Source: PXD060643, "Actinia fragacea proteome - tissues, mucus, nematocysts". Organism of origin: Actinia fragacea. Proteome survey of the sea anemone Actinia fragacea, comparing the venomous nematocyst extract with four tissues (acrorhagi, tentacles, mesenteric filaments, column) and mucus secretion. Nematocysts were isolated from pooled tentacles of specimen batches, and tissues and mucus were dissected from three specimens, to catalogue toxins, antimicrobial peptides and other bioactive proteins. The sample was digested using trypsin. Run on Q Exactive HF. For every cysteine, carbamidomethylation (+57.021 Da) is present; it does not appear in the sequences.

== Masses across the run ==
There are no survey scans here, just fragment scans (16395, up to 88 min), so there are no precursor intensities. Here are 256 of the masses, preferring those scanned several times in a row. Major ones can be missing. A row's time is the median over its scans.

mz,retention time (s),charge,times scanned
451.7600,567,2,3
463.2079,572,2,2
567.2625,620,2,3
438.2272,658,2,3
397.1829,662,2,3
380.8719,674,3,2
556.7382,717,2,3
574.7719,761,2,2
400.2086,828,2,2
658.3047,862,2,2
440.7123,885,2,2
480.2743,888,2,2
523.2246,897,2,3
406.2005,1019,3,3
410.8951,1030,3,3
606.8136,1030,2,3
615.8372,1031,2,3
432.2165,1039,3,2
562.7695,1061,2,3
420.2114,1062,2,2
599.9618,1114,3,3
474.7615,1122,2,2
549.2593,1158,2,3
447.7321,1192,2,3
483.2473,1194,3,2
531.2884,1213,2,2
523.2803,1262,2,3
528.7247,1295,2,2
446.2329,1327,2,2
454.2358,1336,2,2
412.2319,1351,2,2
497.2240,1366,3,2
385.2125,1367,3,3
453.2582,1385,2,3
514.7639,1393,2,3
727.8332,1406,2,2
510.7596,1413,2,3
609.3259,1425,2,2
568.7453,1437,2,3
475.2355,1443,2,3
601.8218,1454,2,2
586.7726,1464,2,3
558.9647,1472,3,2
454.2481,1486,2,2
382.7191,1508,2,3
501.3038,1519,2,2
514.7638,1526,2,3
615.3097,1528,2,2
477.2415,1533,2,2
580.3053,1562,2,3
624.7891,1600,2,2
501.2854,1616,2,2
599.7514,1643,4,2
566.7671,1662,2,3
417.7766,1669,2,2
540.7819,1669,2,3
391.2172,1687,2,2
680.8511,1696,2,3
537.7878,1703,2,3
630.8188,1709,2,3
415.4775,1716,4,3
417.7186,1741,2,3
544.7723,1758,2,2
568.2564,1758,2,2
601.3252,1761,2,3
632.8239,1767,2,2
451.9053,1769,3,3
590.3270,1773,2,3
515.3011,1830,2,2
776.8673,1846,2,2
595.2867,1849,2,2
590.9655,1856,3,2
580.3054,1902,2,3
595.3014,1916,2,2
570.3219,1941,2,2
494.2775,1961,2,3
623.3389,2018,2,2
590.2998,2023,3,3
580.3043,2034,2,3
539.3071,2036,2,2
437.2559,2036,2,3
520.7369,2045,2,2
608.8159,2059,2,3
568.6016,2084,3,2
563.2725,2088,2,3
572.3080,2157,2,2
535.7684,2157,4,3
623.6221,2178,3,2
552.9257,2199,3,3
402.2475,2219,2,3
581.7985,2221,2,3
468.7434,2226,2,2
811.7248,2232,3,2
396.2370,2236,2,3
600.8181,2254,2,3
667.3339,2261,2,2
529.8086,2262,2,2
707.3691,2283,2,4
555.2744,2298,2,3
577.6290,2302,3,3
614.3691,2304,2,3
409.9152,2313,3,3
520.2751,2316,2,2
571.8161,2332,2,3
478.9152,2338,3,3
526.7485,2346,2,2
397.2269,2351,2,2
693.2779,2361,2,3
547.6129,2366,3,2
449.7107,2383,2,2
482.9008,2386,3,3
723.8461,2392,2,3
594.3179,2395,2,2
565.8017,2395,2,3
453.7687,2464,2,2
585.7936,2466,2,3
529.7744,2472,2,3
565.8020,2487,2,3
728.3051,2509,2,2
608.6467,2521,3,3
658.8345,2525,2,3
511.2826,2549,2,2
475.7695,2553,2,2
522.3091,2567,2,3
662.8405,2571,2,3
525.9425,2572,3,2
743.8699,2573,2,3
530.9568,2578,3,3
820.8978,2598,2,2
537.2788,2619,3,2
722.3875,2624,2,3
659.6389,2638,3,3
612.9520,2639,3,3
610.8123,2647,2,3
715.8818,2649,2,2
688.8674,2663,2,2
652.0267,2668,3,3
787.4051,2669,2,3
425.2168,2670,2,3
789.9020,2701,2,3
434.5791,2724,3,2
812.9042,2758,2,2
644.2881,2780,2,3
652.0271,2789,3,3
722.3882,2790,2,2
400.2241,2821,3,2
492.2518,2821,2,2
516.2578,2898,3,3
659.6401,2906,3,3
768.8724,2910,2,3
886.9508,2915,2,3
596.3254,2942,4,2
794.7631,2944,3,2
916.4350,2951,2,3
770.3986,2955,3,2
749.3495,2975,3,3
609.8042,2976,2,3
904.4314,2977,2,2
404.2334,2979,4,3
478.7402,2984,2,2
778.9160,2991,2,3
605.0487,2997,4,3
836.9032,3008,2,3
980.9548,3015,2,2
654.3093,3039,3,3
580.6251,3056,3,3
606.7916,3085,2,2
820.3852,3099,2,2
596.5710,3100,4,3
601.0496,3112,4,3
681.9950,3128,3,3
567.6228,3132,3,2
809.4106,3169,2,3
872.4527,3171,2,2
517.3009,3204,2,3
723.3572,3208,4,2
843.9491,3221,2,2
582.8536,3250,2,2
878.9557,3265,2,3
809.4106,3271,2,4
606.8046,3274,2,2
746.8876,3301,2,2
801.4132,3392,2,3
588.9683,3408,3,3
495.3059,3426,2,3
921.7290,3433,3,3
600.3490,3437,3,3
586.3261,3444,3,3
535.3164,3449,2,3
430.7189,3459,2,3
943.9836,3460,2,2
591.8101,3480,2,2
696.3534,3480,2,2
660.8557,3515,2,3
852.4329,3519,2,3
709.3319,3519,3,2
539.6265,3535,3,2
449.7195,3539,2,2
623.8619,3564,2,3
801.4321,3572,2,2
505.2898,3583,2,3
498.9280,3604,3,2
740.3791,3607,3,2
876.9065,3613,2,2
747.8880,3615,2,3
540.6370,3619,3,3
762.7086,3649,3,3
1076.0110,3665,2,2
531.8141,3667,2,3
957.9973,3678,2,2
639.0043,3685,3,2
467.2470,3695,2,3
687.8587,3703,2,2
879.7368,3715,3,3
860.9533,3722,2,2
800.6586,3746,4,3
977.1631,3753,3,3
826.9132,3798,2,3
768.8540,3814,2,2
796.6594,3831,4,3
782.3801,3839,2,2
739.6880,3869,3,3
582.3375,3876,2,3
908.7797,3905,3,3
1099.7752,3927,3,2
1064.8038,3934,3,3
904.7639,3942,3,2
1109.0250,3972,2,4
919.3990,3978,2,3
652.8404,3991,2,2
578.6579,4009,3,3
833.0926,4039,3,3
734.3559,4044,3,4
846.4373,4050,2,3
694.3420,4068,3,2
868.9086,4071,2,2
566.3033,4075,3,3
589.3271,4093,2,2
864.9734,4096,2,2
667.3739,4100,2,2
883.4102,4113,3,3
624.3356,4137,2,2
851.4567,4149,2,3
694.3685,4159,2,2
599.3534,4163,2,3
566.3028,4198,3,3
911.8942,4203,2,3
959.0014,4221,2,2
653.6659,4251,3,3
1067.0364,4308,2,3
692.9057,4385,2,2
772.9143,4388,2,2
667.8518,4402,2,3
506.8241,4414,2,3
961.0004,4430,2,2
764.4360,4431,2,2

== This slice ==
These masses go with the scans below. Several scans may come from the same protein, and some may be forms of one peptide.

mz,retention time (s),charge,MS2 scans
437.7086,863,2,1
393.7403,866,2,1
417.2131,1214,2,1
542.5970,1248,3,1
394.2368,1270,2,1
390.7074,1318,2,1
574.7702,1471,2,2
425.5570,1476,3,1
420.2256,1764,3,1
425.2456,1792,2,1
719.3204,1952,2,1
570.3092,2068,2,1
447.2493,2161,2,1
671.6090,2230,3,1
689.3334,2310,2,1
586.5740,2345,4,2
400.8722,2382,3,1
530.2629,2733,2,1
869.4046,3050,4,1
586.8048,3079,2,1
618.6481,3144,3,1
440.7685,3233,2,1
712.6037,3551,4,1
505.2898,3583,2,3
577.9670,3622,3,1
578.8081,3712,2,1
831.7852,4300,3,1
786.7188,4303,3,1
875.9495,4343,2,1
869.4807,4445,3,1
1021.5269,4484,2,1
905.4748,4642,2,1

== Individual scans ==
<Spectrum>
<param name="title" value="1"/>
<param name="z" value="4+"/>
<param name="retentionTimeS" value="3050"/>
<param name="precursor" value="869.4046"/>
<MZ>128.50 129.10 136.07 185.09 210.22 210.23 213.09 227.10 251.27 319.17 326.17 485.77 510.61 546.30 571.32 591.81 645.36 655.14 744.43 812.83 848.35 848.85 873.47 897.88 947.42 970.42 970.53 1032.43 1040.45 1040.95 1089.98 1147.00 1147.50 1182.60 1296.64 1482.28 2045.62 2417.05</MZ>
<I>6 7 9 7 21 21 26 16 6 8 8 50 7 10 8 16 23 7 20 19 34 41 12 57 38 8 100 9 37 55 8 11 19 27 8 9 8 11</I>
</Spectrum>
Assignment: FNDGDTISHDAHDQAAVVADVNPDPEVVQVGSR
ID confidence: probable
Next best: nothing close
Protein: Uncharacterized protein LOC116303199 (LOC116303199, A0A6P8IQL5, Actinia tenebrosa)
Fragment assignments:
185.09 int PD-CO
213.09 int PD
227.10 int PE
319.17 y3
326.17 int PEV
485.77 y9++
546.30 y5
591.81 y11++
645.36 y6
744.43 y7
812.83 b15++
848.35 b16++
848.85 b16++ isotope
873.47 y8
897.88 b17++
947.42 b18++
970.53 y9
1040.45 b20++
1040.95 b20++ isotope
1089.98 b21++
1147.00 b22++
1147.50 b22++ isotope
1182.60 y11
1296.64 y12

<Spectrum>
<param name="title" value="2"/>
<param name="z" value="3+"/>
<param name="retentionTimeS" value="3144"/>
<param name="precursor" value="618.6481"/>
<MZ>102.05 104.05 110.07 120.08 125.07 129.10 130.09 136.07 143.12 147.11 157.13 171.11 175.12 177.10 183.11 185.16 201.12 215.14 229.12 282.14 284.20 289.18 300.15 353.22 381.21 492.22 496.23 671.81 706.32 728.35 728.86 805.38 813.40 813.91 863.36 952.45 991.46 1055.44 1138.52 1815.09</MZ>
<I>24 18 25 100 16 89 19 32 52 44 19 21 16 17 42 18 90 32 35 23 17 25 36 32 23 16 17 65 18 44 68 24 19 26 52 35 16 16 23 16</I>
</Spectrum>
Assignment: EVAVIGFFKDQESDAAK
ID confidence: secure
Next best: nothing close
Protein: Protein disulfide-isomerase (LOC116295368, A0A6P8I2E5, Actinia tenebrosa)
Fragment assignments:
102.05 a1
120.08 imm. F
129.10 y1-H2O
130.09 y1-NH3
143.12 int VA-CO
147.11 y1
171.11 int VA
201.12 a2
229.12 b2
282.14 b3-H2O
284.20 int AVI
289.18 y3
300.15 b3
381.21 b4-H2O
496.23 y9++
671.81 y12++
728.35 y13++
728.86 y13++ isotope
813.40 y15++
863.36 y8
991.46 y9
1138.52 y10

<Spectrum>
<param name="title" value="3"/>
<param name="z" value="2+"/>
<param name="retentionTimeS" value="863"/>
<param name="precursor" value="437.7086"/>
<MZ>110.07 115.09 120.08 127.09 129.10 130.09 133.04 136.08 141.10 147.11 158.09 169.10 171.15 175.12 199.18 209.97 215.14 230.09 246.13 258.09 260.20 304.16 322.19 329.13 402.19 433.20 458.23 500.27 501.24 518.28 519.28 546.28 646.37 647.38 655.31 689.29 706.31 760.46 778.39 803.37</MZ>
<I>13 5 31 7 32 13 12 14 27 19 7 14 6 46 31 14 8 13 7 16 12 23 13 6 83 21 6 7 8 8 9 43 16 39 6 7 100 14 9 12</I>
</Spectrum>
Assignment: APCLEER
ID confidence: secure
Next best: nothing close
Protein: Sodium/calcium exchanger NCL1-like isoform X1 (LOC116296137, A0A6P8I4W2, Actinia tenebrosa)
Fragment assignments:
133.04 imm. C(cam)
141.10 a2
158.09 y1-NH3
169.10 b2
175.12 y1
230.09 int PC-CO
258.09 int PC
304.16 y2
329.13 b3
402.19 y6++
433.20 y3
546.28 y4
689.29 y5-NH3
706.31 y5
803.37 y6

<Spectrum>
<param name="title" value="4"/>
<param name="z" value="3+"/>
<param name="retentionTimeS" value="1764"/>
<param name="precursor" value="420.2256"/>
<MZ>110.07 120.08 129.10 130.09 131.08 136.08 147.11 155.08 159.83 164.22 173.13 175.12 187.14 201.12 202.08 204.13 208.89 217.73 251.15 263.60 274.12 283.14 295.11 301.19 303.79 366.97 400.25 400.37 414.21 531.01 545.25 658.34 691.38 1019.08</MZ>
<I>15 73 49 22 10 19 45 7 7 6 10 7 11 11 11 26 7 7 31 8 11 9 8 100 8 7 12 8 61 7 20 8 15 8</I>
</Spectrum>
Assignment: LHYMISNVPGK
ID confidence: secure
Next best: nothing close
Protein: Uncharacterized protein LOC116291200 (LOC116291200, A0A6P8HNJ6, Actinia tenebrosa)
Fragment assignments:
110.07 imm. H
129.10 y1-H2O
130.09 y1-NH3
136.08 imm. Y
147.11 y1
155.08 int PG
173.13 int IS-CO
201.12 int IS
202.08 int SN
204.13 y2
251.15 b2
295.11 int YM
301.19 y3
400.25 y4
414.21 b3
545.25 b4
658.34 b5

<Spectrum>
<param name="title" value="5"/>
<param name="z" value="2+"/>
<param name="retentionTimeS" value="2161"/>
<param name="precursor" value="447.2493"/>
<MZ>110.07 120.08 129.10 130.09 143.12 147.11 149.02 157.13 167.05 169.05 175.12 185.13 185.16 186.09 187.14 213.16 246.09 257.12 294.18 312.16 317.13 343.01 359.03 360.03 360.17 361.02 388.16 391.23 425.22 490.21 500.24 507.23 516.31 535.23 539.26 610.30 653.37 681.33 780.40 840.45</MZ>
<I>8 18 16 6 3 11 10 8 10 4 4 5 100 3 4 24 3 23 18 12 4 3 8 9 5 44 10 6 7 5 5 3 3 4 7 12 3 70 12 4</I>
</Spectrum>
Assignment: LVAANMFK
ID confidence: secure
Next best: nothing close
Protein: Uncharacterized protein LOC116291200 (LOC116291200, A0A6P8HNJ6, Actinia tenebrosa)
Fragment assignments:
120.08 imm. F
129.10 y1-H2O
130.09 y1-NH3
147.11 y1
185.16 a2
186.09 int AN
213.16 b2
246.09 int NM
257.12 int AAN
294.18 y2
317.13 int ANM
388.16 int AANM
425.22 y3
539.26 y4
610.30 y5
681.33 y6
780.40 y7

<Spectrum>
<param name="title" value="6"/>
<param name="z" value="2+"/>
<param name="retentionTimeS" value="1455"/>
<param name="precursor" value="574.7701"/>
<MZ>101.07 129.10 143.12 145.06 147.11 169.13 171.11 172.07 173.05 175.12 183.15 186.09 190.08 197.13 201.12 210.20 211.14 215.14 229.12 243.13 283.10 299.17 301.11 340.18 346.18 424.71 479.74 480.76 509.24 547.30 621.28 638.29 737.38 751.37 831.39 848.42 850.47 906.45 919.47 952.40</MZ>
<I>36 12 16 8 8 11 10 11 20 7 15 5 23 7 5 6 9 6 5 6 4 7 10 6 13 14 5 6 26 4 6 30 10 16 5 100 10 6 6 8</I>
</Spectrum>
Assignment: DGQPLEYGGGR
ID confidence: secure
Next best: nothing close
Protein: Protein disulfide-isomerase (LOC116295368, A0A6P8I2E5, Actinia tenebrosa)
Fragment assignments:
101.07 imm. Q
145.06 a2
172.07 int GGG
173.05 b2
175.12 y1
183.15 int PL-CO
186.09 int GQ
211.14 int PL
215.14 int LE-CO
243.13 int LE
283.10 b3-H2O
301.11 b3
340.18 int PLE
346.18 y4
424.71 y8++
479.74 y9-H2O++
509.24 y5
638.29 y6
751.37 y7
831.39 y8-NH3
848.42 y8

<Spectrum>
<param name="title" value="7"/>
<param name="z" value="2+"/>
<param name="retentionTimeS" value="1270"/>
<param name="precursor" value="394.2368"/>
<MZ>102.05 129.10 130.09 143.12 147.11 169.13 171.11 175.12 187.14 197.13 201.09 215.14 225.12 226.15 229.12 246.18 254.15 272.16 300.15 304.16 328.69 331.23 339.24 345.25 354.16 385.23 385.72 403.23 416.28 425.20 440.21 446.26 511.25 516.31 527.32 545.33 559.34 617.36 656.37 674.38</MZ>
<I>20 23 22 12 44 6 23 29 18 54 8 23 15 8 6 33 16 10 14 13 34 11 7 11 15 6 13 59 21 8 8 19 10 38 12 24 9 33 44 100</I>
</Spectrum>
Assignment: LGTLVER
ID confidence: secure
Next best: nothing close
Protein: Retinal dehydrogenase 1-like (LOC116289168, A0A6P8HH62, Actinia tenebrosa)
Fragment assignments:
102.05 imm. E
143.12 a2
171.11 b2
175.12 y1
187.14 int TL-CO
197.13 int TL-H2O
215.14 int TL
229.12 int VE
254.15 b3-H2O
272.16 b3
304.16 y2
328.69 y6-H2O++
385.23 precursor-H2O++
385.72 precursor-NH3++
403.23 y3
516.31 y4
617.36 y5
656.37 y6-H2O
674.38 y6

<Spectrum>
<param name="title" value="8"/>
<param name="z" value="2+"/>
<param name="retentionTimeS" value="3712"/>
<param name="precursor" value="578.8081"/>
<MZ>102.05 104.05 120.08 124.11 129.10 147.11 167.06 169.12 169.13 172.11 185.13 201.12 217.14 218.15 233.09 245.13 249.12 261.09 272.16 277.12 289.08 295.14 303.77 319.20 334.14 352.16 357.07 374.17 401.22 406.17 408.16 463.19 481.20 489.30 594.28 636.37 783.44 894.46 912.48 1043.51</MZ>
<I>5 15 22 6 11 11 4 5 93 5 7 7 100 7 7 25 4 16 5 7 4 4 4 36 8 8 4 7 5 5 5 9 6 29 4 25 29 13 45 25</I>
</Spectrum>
Assignment: IMEFFGITAK
ID confidence: secure
Next best: nothing close
Protein: Protein disulfide-isomerase (LOC116295368, A0A6P8I2E5, Actinia tenebrosa)
Fragment assignments:
102.05 imm. E
104.05 imm. M
120.08 imm. F
129.10 y1-H2O
147.11 y1
201.12 y2-NH3
217.14 a2
218.15 y2
233.09 int ME-CO
245.13 b2
249.12 int EF-CO
261.09 int ME
272.16 int GIT
277.12 int EF
295.14 int FF
319.20 y3
352.16 int FFG
374.17 b3
408.16 int MEF
481.20 int EFFG
489.30 y5
636.37 y6
783.44 y7
894.46 y8-H2O
912.48 y8
1043.51 y9

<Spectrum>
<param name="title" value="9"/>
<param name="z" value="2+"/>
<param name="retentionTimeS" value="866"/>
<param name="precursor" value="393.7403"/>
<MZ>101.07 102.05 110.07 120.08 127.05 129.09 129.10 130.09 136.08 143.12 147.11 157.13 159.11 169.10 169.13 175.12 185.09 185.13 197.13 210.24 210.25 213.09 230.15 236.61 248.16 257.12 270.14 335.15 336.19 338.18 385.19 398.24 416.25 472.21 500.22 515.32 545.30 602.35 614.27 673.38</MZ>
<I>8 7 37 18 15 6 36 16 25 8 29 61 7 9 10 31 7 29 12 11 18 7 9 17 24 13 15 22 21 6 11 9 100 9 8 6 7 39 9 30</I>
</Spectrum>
Assignment: LASVPATK
ID confidence: secure
Next best: nothing close
Protein: acetyl-CoA C-acetyltransferase (LOC116304251, A0A6P8IS66, Actinia tenebrosa)
Fragment assignments:
129.10 y1-H2O
130.09 y1-NH3
147.11 y1
157.13 a2
169.10 int PA
169.13 int VP-CO
185.13 b2
197.13 int VP
230.15 y2-H2O
248.16 y2
270.14 int PAT
398.24 y4-H2O
416.25 y4
515.32 y5
602.35 y6
673.38 y7

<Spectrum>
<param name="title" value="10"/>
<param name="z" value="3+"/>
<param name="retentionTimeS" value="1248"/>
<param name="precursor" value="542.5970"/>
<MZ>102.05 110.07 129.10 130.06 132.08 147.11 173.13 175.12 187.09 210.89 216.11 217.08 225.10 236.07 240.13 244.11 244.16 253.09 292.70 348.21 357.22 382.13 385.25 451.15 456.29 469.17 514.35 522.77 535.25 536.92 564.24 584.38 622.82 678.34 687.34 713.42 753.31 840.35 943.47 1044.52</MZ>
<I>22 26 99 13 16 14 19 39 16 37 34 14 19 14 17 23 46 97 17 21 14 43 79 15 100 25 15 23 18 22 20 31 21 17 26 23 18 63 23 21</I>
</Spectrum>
Assignment: DHESITDDEKAPLR
ID confidence: secure
Next best: nothing close
Protein: Sodium/calcium exchanger NCL1-like isoform X1 (LOC116296137, A0A6P8I4W2, Actinia tenebrosa)
Fragment assignments:
102.05 imm. E
110.07 imm. H
175.12 y1
217.08 int ES
225.10 a2
253.09 b2
292.70 y5++
348.21 y6-H2O++
357.22 y6++
382.13 b3
385.25 y3
451.15 b4-H2O
456.29 y4
469.17 b4
522.77 y9++
536.92 precursor-NH3+++
564.24 b5-H2O
584.38 y5
622.82 y11++
678.34 y12-H2O++
687.34 y12++
713.42 y6
943.47 y8
1044.52 y9

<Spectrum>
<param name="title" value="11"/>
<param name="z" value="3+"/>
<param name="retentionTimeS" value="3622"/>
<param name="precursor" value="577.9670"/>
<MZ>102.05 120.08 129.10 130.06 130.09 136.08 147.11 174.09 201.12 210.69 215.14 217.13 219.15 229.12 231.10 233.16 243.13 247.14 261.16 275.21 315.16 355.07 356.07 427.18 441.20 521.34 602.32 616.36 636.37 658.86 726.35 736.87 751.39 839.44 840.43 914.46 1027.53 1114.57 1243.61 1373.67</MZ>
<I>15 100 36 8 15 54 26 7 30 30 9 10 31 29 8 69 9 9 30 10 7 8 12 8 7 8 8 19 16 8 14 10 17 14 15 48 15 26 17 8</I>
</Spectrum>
Assignment: IFVEESIYDDFVKK
ID confidence: secure
Next best: nothing close
Protein: Retinal dehydrogenase 1-like (LOC116289168, A0A6P8HH62, Actinia tenebrosa)
Fragment assignments:
102.05 imm. E
120.08 imm. F
129.10 y1-H2O
130.09 y1-NH3
136.08 imm. Y
147.11 y1
201.12 int SI
219.15 int FV-CO
229.12 int VE
233.16 a2
247.14 int FV
261.16 b2
275.21 y2
521.34 y4
636.37 y5
751.39 y6
914.46 y7
1027.53 y8
1114.57 y9
1243.61 y10

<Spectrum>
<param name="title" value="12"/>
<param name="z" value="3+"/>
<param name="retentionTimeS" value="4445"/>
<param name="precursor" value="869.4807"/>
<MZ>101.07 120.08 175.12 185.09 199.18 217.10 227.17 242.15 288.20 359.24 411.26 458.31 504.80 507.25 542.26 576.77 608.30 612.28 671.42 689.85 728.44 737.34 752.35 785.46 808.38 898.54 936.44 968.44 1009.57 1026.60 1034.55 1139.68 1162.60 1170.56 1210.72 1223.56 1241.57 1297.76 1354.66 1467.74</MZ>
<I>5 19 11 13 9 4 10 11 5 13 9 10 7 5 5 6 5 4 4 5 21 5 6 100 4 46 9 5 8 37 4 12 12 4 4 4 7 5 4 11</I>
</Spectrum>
Assignment: LLPSPGPATEAQFSAIQLGGNVVALR
ID confidence: secure
Next best: nothing close
Protein: Uncharacterized protein LOC116303199 (LOC116303199, A0A6P8IQL5, Actinia tenebrosa)
Fragment assignments:
101.07 imm. Q
120.08 imm. F
175.12 y1
185.09 int PS
199.18 a2
227.17 b2
242.15 int IQ
288.20 y2
359.24 y3
411.26 b4
458.31 y4
507.25 int PSPGPA
671.42 y6
728.44 y7
785.46 y8
898.54 y9
1009.57 y10-NH3
1026.60 y10
1034.55 b11
1139.68 y11
1162.60 b12
1210.72 y12
1297.76 y13
1467.74 b15

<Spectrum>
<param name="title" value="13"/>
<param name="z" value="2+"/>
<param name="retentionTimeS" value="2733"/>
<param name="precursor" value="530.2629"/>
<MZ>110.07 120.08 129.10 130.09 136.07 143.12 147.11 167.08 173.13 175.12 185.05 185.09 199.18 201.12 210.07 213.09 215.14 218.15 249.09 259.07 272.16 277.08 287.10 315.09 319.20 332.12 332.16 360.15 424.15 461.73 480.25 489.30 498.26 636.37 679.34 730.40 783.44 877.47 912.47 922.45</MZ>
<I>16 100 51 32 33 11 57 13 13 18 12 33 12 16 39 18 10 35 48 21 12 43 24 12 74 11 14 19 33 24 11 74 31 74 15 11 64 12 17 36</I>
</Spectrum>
Relative to scan 8, the neutral mass is about 97.09 Da lighter. Recurring here: that scan's y1, y2, y3, y5, y6, y7 and y8. Moved by the same mass: scan 8's b3 to 277.08 (b2 here).
Assignment: M[Oxidation]EFFGITAK
ID confidence: secure
Next best: nothing close
Protein: Protein disulfide-isomerase (LOC116295368, A0A6P8I2E5, Actinia tenebrosa)
Fragment assignments:
120.08 imm. F
129.10 y1-H2O
130.09 y1-NH3
147.11 y1
201.12 y2-NH3
213.09 b2-CH4SO
215.14 int IT
218.15 y2
249.09 a2
259.07 b2-H2O
272.16 int GIT
277.08 b2
319.20 y3
360.15 b3-CH4SO
424.15 b3
489.30 y5
498.26 precursor-CH4SO++
636.37 y6
783.44 y7
912.47 y8

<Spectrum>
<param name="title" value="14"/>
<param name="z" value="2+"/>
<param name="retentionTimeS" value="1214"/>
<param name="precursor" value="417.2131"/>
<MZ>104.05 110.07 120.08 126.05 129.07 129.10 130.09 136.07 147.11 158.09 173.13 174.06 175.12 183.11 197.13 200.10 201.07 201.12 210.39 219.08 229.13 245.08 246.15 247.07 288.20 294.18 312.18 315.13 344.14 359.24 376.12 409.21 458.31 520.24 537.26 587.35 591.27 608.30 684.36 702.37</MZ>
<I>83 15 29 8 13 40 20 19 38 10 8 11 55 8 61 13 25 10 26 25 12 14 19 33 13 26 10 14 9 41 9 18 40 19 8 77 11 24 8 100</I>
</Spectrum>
Assignment: MDEVIAR
ID confidence: secure
Next best: nothing close
Protein: Retinal dehydrogenase 1-like (LOC116289168, A0A6P8HH62, Actinia tenebrosa)
Fragment assignments:
104.05 imm. M
158.09 y1-NH3
175.12 y1
219.08 a2
229.13 y2-NH3
245.08 int DE
246.15 y2
247.07 b2
294.18 y5++
344.14 int DEV
359.24 y3
376.12 b3
458.31 y4
587.35 y5
684.36 y6-H2O
702.37 y6

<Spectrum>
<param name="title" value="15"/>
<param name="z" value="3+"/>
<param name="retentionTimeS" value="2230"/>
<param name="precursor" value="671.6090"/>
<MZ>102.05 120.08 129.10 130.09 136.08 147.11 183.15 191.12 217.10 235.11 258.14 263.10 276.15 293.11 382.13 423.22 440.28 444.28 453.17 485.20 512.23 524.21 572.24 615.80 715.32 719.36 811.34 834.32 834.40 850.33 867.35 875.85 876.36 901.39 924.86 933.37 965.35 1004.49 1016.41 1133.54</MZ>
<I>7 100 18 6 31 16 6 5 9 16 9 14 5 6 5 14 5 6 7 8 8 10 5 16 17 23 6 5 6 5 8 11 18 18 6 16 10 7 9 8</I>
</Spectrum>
Assignment: FDEGRNDYDGEYEFEK
ID confidence: secure
Next best: nothing close
Protein: Protein disulfide-isomerase (LOC116295368, A0A6P8I2E5, Actinia tenebrosa)
Fragment assignments:
102.05 imm. E
120.08 imm. F
129.10 y1-H2O
130.09 y1-NH3
136.08 imm. Y
147.11 y1
235.11 a2
258.14 y2-H2O
263.10 b2
276.15 y2
293.11 int EY
423.22 y3
715.32 y5
811.34 y13++
867.35 y14-NH3++
875.85 y14++
876.36 y14++ isotope
901.39 y7
933.37 y15++
1016.41 y8

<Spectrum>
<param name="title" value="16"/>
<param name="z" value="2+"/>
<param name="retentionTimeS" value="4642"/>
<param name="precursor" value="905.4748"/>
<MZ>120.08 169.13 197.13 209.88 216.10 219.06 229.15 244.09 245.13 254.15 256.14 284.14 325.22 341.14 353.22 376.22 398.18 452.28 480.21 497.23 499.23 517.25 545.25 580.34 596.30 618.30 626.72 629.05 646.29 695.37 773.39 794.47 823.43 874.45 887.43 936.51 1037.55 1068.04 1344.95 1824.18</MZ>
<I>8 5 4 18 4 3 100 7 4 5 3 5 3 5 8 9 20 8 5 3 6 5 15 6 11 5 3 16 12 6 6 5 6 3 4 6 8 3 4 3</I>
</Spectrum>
Assignment: NEPVGVVGAITPWNFPL
ID confidence: probable
Next best: nothing close
Protein: Retinal dehydrogenase 1-like (LOC116289168, A0A6P8HH62, Actinia tenebrosa)
Fragment assignments:
120.08 imm. F
169.13 int PV-CO
197.13 int PV
216.10 a2
229.15 y2
244.09 b2
245.13 int FP
254.15 int PVG
256.14 int PW-CO
284.14 int PW
341.14 b3
353.22 int PVGV
376.22 y3
398.18 int PWN
452.28 int PVGVV
480.21 b5-NH3
497.23 b5
499.23 int TPWN
545.25 int PWNF
596.30 b6
695.37 b7
773.39 y6
823.43 b9
874.45 y7
936.51 b10
1037.55 b11

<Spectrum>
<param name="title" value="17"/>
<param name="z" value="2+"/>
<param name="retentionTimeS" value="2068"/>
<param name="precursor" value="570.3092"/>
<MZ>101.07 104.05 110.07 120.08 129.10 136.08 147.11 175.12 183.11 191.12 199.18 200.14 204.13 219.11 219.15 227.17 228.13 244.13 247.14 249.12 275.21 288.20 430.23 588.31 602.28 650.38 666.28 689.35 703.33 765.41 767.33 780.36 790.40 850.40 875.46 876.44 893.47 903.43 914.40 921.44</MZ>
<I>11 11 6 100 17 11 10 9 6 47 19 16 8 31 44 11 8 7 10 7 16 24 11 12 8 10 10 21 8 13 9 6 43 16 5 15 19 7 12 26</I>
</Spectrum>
Assignment: FVQDFLDKK
ID confidence: secure
Next best: nothing close
Protein: Protein disulfide-isomerase (LOC116295368, A0A6P8I2E5, Actinia tenebrosa)
Fragment assignments:
101.07 imm. Q
120.08 imm. F
129.10 y1-H2O
147.11 y1
219.15 a2
247.14 b2
275.21 y2
650.38 y5
765.41 y6
875.46 y7-H2O
876.44 y7-NH3
893.47 y7

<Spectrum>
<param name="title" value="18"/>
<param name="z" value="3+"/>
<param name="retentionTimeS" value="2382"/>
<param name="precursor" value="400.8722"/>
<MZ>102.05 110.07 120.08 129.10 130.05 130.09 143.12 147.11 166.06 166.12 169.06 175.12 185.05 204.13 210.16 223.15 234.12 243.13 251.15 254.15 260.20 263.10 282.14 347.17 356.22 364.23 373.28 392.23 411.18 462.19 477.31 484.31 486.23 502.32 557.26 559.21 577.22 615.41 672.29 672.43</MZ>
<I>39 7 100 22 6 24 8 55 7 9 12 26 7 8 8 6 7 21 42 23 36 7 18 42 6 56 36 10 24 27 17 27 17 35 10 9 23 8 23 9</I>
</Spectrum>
Assignment: IHILFDDGDR
ID confidence: secure
Next best: nothing close
Protein: Uncharacterized protein LOC116303199 (LOC116303199, A0A6P8IQL5, Actinia tenebrosa)
Fragment assignments:
110.07 imm. H
120.08 imm. F
175.12 y1
223.15 a2
251.15 b2
263.10 int FD
347.17 y3
364.23 b3
462.19 y4
477.31 b4
559.21 y5-H2O
577.22 y5

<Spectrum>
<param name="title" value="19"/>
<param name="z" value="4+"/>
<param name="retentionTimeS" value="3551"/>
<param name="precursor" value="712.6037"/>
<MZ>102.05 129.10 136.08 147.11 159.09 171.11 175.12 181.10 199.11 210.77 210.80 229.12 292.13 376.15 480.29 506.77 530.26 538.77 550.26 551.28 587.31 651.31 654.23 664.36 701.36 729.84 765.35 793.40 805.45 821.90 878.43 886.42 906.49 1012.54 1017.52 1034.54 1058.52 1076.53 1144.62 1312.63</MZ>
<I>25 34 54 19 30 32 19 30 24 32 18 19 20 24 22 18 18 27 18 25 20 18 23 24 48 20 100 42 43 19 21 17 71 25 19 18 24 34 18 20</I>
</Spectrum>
Assignment: KHTLPDLPYDYDALEPTINTDIM[Oxidation]R
ID confidence: probable
Next best: nothing close
Protein: Superoxide dismutase (LOC116292528, A0A6P8HSS1, Actinia tenebrosa)
Fragment assignments:
102.05 imm. E
136.08 imm. Y
171.11 int PT-CO
175.12 y1
181.10 int PT-H2O
199.11 int PT
229.12 int DL
376.15 int PYD
480.29 b4
506.77 y9-CH4SO++
530.26 y9-NH3++
538.77 y9++
550.26 y4
587.31 y5-CH4SO
651.31 y5
654.23 int PYDYD
729.84 b12++
765.35 y6
805.45 b7
821.90 b14++
878.43 y7
886.42 b15++
1012.54 y9-CH4SO
1058.52 y9-H2O
1076.53 y9

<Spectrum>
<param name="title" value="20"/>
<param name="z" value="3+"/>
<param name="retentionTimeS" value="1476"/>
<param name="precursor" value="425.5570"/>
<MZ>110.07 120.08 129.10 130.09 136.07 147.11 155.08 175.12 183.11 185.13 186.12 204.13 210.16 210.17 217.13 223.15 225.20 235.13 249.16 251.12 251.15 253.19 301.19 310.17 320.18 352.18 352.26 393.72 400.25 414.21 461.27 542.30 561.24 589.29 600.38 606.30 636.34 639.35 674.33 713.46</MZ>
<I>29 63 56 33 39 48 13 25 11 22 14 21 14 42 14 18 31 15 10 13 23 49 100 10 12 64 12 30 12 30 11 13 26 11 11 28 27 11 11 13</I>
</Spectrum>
Compared with scan 4, the neutral mass is about 15.99 Da heavier. Recurring here: scan 4's b2, b3, y1, y2, y3 and y4. Shifted by that mass: scan 4's b4 to 561.24, b5 to 674.33.
Assignment: LHYM[Oxidation]ISNVPGK
ID confidence: secure
Next best: nothing close
Protein: Uncharacterized protein LOC116291200 (LOC116291200, A0A6P8HNJ6, Actinia tenebrosa)
Fragment assignments:
110.07 imm. H
129.10 y1-H2O
130.09 y1-NH3
136.07 imm. Y
147.11 y1
186.12 y2-H2O
204.13 y2
223.15 a2
251.15 b2
301.19 y3
400.25 y4
414.21 b3
561.24 b4
674.33 b5

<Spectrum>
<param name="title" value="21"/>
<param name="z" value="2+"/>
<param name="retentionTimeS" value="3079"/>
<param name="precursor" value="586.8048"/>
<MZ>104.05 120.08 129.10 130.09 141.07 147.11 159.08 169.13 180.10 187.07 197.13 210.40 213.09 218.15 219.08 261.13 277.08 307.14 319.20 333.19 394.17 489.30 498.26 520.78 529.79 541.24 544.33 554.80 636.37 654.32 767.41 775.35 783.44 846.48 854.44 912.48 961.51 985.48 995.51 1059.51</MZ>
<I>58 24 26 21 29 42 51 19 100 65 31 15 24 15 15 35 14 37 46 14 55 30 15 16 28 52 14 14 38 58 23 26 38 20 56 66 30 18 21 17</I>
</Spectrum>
Compared with scan 8, this peptide measures about 15.99 Da heavier. Shared peaks include that scan's y1, y2, y3, y5, y6, y7 and y8. Moved by the same mass: scan 8's b2 to 261.13, y9 to 1059.51.
Assignment: IM[Oxidation]EFFGITAK
ID confidence: secure
Next best: nothing close
Protein: Protein disulfide-isomerase (LOC116295368, A0A6P8I2E5, Actinia tenebrosa)
Fragment assignments:
104.05 imm. M
120.08 imm. F
129.10 y1-H2O
130.09 y1-NH3
147.11 y1
197.13 b2-CH4SO
218.15 y2
261.13 b2
319.20 y3
489.30 y5
554.80 precursor-CH4SO++
636.37 y6
783.44 y7
912.48 y8
995.51 y9-CH4SO
1059.51 y9

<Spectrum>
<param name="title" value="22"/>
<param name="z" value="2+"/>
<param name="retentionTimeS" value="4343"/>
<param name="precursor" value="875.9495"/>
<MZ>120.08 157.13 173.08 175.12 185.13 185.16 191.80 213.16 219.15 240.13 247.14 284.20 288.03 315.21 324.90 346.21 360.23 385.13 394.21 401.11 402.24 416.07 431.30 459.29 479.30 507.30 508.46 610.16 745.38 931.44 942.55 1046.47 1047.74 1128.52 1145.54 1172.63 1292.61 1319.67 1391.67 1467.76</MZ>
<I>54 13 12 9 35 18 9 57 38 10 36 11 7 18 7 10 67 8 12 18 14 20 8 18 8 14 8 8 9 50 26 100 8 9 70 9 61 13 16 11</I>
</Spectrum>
Assignment: VLFVFVN[Deamidated]GEVEDNLR
ID confidence: probable
Next best: nothing close
Protein: Protein disulfide-isomerase (LOC116295368, A0A6P8I2E5, Actinia tenebrosa)
Fragment assignments:
120.08 imm. F
175.12 y1
185.16 a2
213.16 b2
219.15 int FV-CO
247.14 int FV
346.21 int VFV
360.23 b3
394.21 int FVF
402.24 y3
431.30 a4
459.29 b4
507.30 int LFVF
745.38 y6
931.44 y8
1046.47 y9
1145.54 y10
1292.61 y11
1391.67 y12

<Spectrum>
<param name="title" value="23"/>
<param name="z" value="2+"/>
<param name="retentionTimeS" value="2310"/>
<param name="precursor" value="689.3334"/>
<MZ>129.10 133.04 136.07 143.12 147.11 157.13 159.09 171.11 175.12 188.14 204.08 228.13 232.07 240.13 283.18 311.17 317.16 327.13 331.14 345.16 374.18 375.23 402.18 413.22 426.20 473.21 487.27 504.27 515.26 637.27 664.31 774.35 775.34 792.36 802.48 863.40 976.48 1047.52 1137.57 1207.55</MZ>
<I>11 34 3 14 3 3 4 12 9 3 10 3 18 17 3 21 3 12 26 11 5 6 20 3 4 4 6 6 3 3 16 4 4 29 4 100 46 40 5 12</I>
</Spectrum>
Assignment: GLCAIAQCESLR
ID confidence: secure
Next best: nothing close
Protein: 40S ribosomal protein S3 (LOC116301252, A0A6P8IHX1, Actinia tenebrosa)
Fragment assignments:
133.04 imm. C(cam)
143.12 a2
171.11 b2
175.12 y1
204.08 int CA-CO
232.07 int CA
331.14 b3
345.16 int LCA
374.18 a4
375.23 y3
402.18 b4
473.21 int IAQC
487.27 a5
504.27 y4
515.26 b5
664.31 y5
774.35 y6-H2O
775.34 y6-NH3
792.36 y6
863.40 y7
976.48 y8
1047.52 y9
1207.55 y10

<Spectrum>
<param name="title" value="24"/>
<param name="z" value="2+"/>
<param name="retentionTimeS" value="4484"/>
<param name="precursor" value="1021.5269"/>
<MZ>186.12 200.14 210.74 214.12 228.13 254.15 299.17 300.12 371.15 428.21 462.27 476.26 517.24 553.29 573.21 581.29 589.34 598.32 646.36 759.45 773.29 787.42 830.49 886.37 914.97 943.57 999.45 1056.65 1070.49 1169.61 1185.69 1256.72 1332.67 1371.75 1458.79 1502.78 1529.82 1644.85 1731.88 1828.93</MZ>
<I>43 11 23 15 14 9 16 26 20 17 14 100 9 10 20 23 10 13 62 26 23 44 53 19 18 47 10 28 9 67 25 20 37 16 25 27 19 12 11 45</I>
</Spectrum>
Assignment: NVPSDASDAEIIALGIPFGR
ID confidence: secure
Next best: nothing close
Protein: Polypyrimidine tract-binding protein 2-like (LOC116299721, A0A6P8IEJ1, Actinia tenebrosa)
Fragment assignments:
186.12 a2
214.12 b2
300.12 int PSD
371.15 int PSDA
476.26 y4
573.21 int PSDASD
589.34 y5
646.36 y6
759.45 y7
830.49 y8
914.97 y18++
943.57 y9
1056.65 y10
1185.69 y11
1256.72 y12
1371.75 y13
1458.79 y14
1529.82 y15
1644.85 y16
1731.88 y17
1828.93 y18

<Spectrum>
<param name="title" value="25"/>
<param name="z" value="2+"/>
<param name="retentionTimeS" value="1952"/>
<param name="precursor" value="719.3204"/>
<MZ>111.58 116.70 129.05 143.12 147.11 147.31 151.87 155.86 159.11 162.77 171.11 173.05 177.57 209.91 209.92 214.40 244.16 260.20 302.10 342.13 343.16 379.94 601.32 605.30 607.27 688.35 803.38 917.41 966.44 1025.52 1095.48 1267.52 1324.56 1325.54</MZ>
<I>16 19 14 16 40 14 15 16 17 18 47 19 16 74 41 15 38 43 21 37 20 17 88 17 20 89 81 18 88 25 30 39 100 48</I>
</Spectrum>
Assignment: IGGDEYDSPEDIK
ID confidence: secure
Next best: nothing close
Protein: Sodium/calcium exchanger NCL1-like isoform X1 (LOC116296137, A0A6P8I4W2, Actinia tenebrosa)
Fragment assignments:
143.12 a2
147.11 y1
171.11 b2
173.05 int GD
260.20 y2
302.10 int GDE
342.13 int PED
343.16 b4
601.32 y5
688.35 y6
803.38 y7
966.44 y8
1095.48 y9
1267.52 y11
1324.56 y12

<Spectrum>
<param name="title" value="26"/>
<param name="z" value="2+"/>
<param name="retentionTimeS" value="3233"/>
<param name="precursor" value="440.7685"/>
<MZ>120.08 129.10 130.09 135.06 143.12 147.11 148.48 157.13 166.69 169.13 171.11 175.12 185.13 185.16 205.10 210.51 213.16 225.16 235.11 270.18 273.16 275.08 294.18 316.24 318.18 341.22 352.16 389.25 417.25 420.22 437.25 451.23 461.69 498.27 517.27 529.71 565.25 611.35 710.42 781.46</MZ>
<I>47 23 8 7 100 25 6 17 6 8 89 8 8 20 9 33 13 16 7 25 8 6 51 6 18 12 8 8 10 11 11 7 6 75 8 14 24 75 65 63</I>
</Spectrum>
Assignment: VAVIGFFK
ID confidence: secure
Next best: nothing close
Protein: Protein disulfide-isomerase (LOC116295368, A0A6P8I2E5, Actinia tenebrosa)
Fragment assignments:
120.08 imm. F
129.10 y1-H2O
130.09 y1-NH3
143.12 a2
147.11 y1
171.11 b2
185.16 int VI-CO
205.10 int GF
213.16 int VI
270.18 b3
294.18 y2
318.18 int IGF
341.22 int AVIG
352.16 int GFF
417.25 int VIGF
498.27 y4
611.35 y5
710.42 y6
781.46 y7

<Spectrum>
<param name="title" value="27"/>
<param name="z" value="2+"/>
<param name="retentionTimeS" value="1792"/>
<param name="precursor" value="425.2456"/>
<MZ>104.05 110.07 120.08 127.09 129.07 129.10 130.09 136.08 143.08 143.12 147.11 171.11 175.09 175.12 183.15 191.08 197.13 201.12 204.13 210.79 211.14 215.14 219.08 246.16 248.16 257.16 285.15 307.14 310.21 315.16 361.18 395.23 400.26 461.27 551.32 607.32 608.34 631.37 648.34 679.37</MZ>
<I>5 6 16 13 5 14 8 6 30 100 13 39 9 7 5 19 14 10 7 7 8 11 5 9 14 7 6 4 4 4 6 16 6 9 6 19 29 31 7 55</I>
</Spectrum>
Assignment: GLAGGVFTK
ID confidence: secure
Next best: nothing close
Protein: Retinal dehydrogenase 1-like (LOC116289168, A0A6P8HH62, Actinia tenebrosa)
Fragment assignments:
120.08 imm. F
129.07 int AG
129.10 y1-H2O
130.09 y1-NH3
143.12 a2
147.11 y1
171.11 b2
248.16 y2
285.15 int AGGV
361.18 int GGVF
395.23 y3
551.32 y5
608.34 y6
679.37 y7

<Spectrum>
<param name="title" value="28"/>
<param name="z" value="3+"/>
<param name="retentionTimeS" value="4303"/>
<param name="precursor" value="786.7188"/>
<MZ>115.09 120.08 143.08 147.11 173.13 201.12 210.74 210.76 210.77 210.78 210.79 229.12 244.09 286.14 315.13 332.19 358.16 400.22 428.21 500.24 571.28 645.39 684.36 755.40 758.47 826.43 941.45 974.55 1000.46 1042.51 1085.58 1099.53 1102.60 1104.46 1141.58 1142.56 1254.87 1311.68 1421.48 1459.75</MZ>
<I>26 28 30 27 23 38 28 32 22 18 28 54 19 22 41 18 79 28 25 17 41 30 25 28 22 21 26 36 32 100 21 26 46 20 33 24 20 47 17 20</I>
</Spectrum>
Assignment: AADGIDDIEFGLVTDAAIASEHK
ID confidence: secure
Next best: nothing close
Protein: Protein disulfide-isomerase (LOC116295368, A0A6P8I2E5, Actinia tenebrosa)
Fragment assignments:
115.09 a2
120.08 imm. F
143.08 b2
147.11 y1
173.13 int VT-CO
201.12 int VT
229.12 int ID
244.09 int ADG
286.14 int DGI
315.13 b4
358.16 int DIE
400.22 a5
428.21 b5
500.24 y4
571.28 y5
684.36 y6
755.40 y7
826.43 y8
941.45 y9
1042.51 y10
1099.53 y21-H2O++
1104.46 b11
1141.58 y11
1311.68 y13

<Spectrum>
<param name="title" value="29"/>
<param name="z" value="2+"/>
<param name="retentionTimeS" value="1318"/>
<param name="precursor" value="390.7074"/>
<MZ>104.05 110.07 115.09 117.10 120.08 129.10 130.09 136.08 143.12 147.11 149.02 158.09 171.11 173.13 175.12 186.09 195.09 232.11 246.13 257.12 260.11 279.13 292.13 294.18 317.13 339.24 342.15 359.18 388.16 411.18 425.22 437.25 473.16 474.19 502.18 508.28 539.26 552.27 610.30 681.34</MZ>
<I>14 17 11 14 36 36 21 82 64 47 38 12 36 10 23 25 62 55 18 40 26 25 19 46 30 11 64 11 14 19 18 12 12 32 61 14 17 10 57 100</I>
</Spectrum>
Compared with scan 5, the neutral mass is about 113.08 Da lighter. Recurring here: that scan's y1, y2, y3, y4, y5 and y6.
Assignment: VAANMFK
ID confidence: secure
Next best: nothing close
Protein: Uncharacterized protein LOC116291200 (LOC116291200, A0A6P8HNJ6, Actinia tenebrosa)
Fragment assignments:
104.05 imm. M
120.08 imm. F
129.10 y1-H2O
130.09 y1-NH3
143.12 a2
147.11 y1
171.11 b2
257.12 int AAN
294.18 y2
317.13 int ANM
388.16 int AANM
425.22 y3
539.26 y4
610.30 y5
681.34 y6

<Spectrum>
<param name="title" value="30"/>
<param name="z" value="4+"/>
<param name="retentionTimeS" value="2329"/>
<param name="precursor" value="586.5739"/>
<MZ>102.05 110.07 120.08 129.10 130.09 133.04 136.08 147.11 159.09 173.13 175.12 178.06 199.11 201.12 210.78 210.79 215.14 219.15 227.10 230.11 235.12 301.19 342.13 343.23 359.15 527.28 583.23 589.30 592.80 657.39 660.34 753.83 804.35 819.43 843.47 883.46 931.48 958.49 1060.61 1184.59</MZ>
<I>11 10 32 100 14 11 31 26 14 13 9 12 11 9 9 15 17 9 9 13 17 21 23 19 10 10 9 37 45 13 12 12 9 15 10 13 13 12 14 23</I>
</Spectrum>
Assignment: LKPHLLTQEVPEDWDAKPVK
ID confidence: probable
Next best: nothing close
Protein: Protein disulfide-isomerase (LOC116295368, A0A6P8I2E5, Actinia tenebrosa)
Fragment assignments:
102.05 imm. E
110.07 imm. H
129.10 y1-H2O
130.09 y1-NH3
147.11 y1
159.09 imm. W
342.13 int PED
343.23 y3
359.15 int TQE
592.80 y10++
657.39 y6
843.47 y7
958.49 y8
1060.61 b9
1184.59 y10

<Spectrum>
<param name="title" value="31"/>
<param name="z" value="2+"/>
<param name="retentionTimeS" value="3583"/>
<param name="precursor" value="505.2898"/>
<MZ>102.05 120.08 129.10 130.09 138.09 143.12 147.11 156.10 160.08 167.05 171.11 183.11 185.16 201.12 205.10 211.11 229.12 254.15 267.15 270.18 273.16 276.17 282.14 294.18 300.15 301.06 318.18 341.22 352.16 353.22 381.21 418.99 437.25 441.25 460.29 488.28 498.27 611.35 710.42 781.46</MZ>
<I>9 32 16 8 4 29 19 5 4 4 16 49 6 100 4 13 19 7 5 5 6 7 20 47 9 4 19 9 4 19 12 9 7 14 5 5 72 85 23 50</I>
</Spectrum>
Relative to scan 26, the neutral mass is about 129.04 Da heavier. Recurring here: scan 26's y1, y2, y4, y5, y6 and y7. Shifted by that mass: that scan's b2 to 300.15 (b3 here).
Assignment: EVAVIGFFK
ID confidence: secure
Next best: nothing close
Protein: Protein disulfide-isomerase (LOC116295368, A0A6P8I2E5, Actinia tenebrosa)
Fragment assignments:
102.05 a1
120.08 imm. F
129.10 y1-H2O
130.09 y1-NH3
143.12 int VA-CO
147.11 y1
171.11 int VA
201.12 a2
205.10 int GF
211.11 b2-H2O
229.12 b2
270.18 int VAV
276.17 y2-H2O
282.14 b3-H2O
294.18 y2
300.15 b3
318.18 int IGF
341.22 int AVIG
352.16 int GFF
381.21 b4-H2O
441.25 y3
498.27 y4
611.35 y5
710.42 y6
781.46 y7

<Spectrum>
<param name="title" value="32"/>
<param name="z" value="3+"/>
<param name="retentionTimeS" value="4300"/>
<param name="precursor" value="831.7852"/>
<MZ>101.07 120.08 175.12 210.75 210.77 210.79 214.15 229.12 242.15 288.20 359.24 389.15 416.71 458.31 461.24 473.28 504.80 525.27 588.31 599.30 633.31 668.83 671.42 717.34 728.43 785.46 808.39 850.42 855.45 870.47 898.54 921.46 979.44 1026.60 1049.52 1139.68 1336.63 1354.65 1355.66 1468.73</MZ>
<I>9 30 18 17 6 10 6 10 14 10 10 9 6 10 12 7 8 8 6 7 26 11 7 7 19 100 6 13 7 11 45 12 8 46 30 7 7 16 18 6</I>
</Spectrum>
Relative to scan 12, the neutral mass is about 113.09 Da lighter. Recurring here: scan 12's y3, y4, y6, y7, y8, y9, y10 and y11. Shifted by that mass: that scan's b11 to 921.46 (b10 here), b12 to 1049.52 (b11 here), b15 to 1354.65 (b14 here).
Assignment: LPSPGPATEAQFSAIQLGGNVVALR
ID confidence: secure
Next best: nothing close
Protein: Uncharacterized protein LOC116303199 (LOC116303199, A0A6P8IQL5, Actinia tenebrosa)
Fragment assignments:
101.07 imm. Q
120.08 imm. F
175.12 y1
214.15 int IQ-CO
242.15 int IQ
288.20 y2
359.24 y3
458.31 y4
671.42 y6
728.43 y7
785.46 y8
850.42 b9
898.54 y9
921.46 b10
1026.60 y10
1049.52 b11
1139.68 y11
1336.63 b14-H2O
1354.65 b14
1355.66 b14 isotope

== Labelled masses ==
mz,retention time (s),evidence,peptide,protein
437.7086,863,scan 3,APCLEER,Sodium/calcium exchanger NCL1-like isoform X1 (A0A6P8I4W2)
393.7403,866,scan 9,LASVPATK,acetyl-CoA C-acetyltransferase (A0A6P8IS66)
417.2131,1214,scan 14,MDEVIAR,Retinal dehydrogenase 1-like (A0A6P8HH62)
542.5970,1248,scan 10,DHESITDDEKAPLR,Sodium/calcium exchanger NCL1-like isoform X1 (A0A6P8I4W2)
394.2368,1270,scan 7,LGTLVER,Retinal dehydrogenase 1-like (A0A6P8HH62)
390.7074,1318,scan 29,VAANMFK,Uncharacterized protein LOC116291200 (A0A6P8HNJ6)
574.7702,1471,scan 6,DGQPLEYGGGR,Protein disulfide-isomerase (A0A6P8I2E5)
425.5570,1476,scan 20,LHYM[Oxidation]ISNVPGK,Uncharacterized protein LOC116291200 (A0A6P8HNJ6)
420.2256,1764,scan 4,LHYMISNVPGK,Uncharacterized protein LOC116291200 (A0A6P8HNJ6)
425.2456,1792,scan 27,GLAGGVFTK,Retinal dehydrogenase 1-like (A0A6P8HH62)
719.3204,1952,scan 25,IGGDEYDSPEDIK,Sodium/calcium exchanger NCL1-like isoform X1 (A0A6P8I4W2)
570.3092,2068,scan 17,FVQDFLDKK,Protein disulfide-isomerase (A0A6P8I2E5)
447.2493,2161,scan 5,LVAANMFK,Uncharacterized protein LOC116291200 (A0A6P8HNJ6)
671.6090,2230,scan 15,FDEGRNDYDGEYEFEK,Protein disulfide-isomerase (A0A6P8I2E5)
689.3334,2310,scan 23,GLCAIAQCESLR,40S ribosomal protein S3 (A0A6P8IHX1)
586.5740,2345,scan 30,LKPHLLTQEVPEDWDAKPVK,Protein disulfide-isomerase (A0A6P8I2E5)
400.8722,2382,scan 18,IHILFDDGDR,Uncharacterized protein LOC116303199 (A0A6P8IQL5)
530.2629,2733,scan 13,M[Oxidation]EFFGITAK,Protein disulfide-isomerase (A0A6P8I2E5)
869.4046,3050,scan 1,FNDGDTISHDAHDQAAVVADVNPDPEVVQVGSR,Uncharacterized protein LOC116303199 (A0A6P8IQL5)
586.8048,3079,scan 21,IM[Oxidation]EFFGITAK,Protein disulfide-isomerase (A0A6P8I2E5)
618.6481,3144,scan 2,EVAVIGFFKDQESDAAK,Protein disulfide-isomerase (A0A6P8I2E5)
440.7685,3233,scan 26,VAVIGFFK,Protein disulfide-isomerase (A0A6P8I2E5)
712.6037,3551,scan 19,KHTLPDLPYDYDALEPTINTDIM[Oxidation]R,Superoxide dismutase (A0A6P8HSS1)
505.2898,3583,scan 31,EVAVIGFFK,Protein disulfide-isomerase (A0A6P8I2E5)
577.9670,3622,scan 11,IFVEESIYDDFVKK,Retinal dehydrogenase 1-like (A0A6P8HH62)
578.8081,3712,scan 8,IMEFFGITAK,Protein disulfide-isomerase (A0A6P8I2E5)
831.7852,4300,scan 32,LPSPGPATEAQFSAIQLGGNVVALR,Uncharacterized protein LOC116303199 (A0A6P8IQL5)
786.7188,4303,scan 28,AADGIDDIEFGLVTDAAIASEHK,Protein disulfide-isomerase (A0A6P8I2E5)
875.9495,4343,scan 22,VLFVFVN[Deamidated]GEVEDNLR,Protein disulfide-isomerase (A0A6P8I2E5)
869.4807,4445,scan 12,LLPSPGPATEAQFSAIQLGGNVVALR,Uncharacterized protein LOC116303199 (A0A6P8IQL5)
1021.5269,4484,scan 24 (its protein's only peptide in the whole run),NVPSDASDAEIIALGIPFGR,Polypyrimidine tract-binding protein 2-like (A0A6P8IEJ1) (rests on one peptide)
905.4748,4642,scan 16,NEPVGVVGAITPWNFPL,Retinal dehydrogenase 1-like (A0A6P8HH62)

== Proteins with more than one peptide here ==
- Scans 1, 12, 18 and 32: 4 peptides of Uncharacterized protein LOC116303199 (LOC116303199, A0A6P8IQL5, Actinia tenebrosa). These scans cover residues 81-113, 437-446 and 521-546 of its 734 residues.
- Scans 2, 6, 8, 13, 15, 17, 21, 22, 26, 28, 30 and 31: 11 peptides of Protein disulfide-isomerase (LOC116295368, A0A6P8I2E5, Actinia tenebrosa). These scans cover residues 107-117, 150-166, 171-193, 205-220, 282-306 and 339-367 of its 517 residues.
- Scans 3, 10 and 25: 3 peptides of Sodium/calcium exchanger NCL1-like isoform X1 (LOC116296137, A0A6P8I4W2, Actinia tenebrosa). These scans cover residues 50-56, 290-302 and 338-351 of its 537 residues.
- Scans 4, 5, 20 and 29: 3 peptides of Uncharacterized protein LOC116291200 (LOC116291200, A0A6P8HNJ6, Actinia tenebrosa). These scans cover residues 97-107 and 173-180 of its 184 residues.
- Scans 7, 11, 14, 16 and 27: 5 peptides of Retinal dehydrogenase 1-like (LOC116289168, A0A6P8HH62, Actinia tenebrosa). These scans cover residues 80-86, 144-160, 296-309, 401-407 and 414-422 of its 488 residues.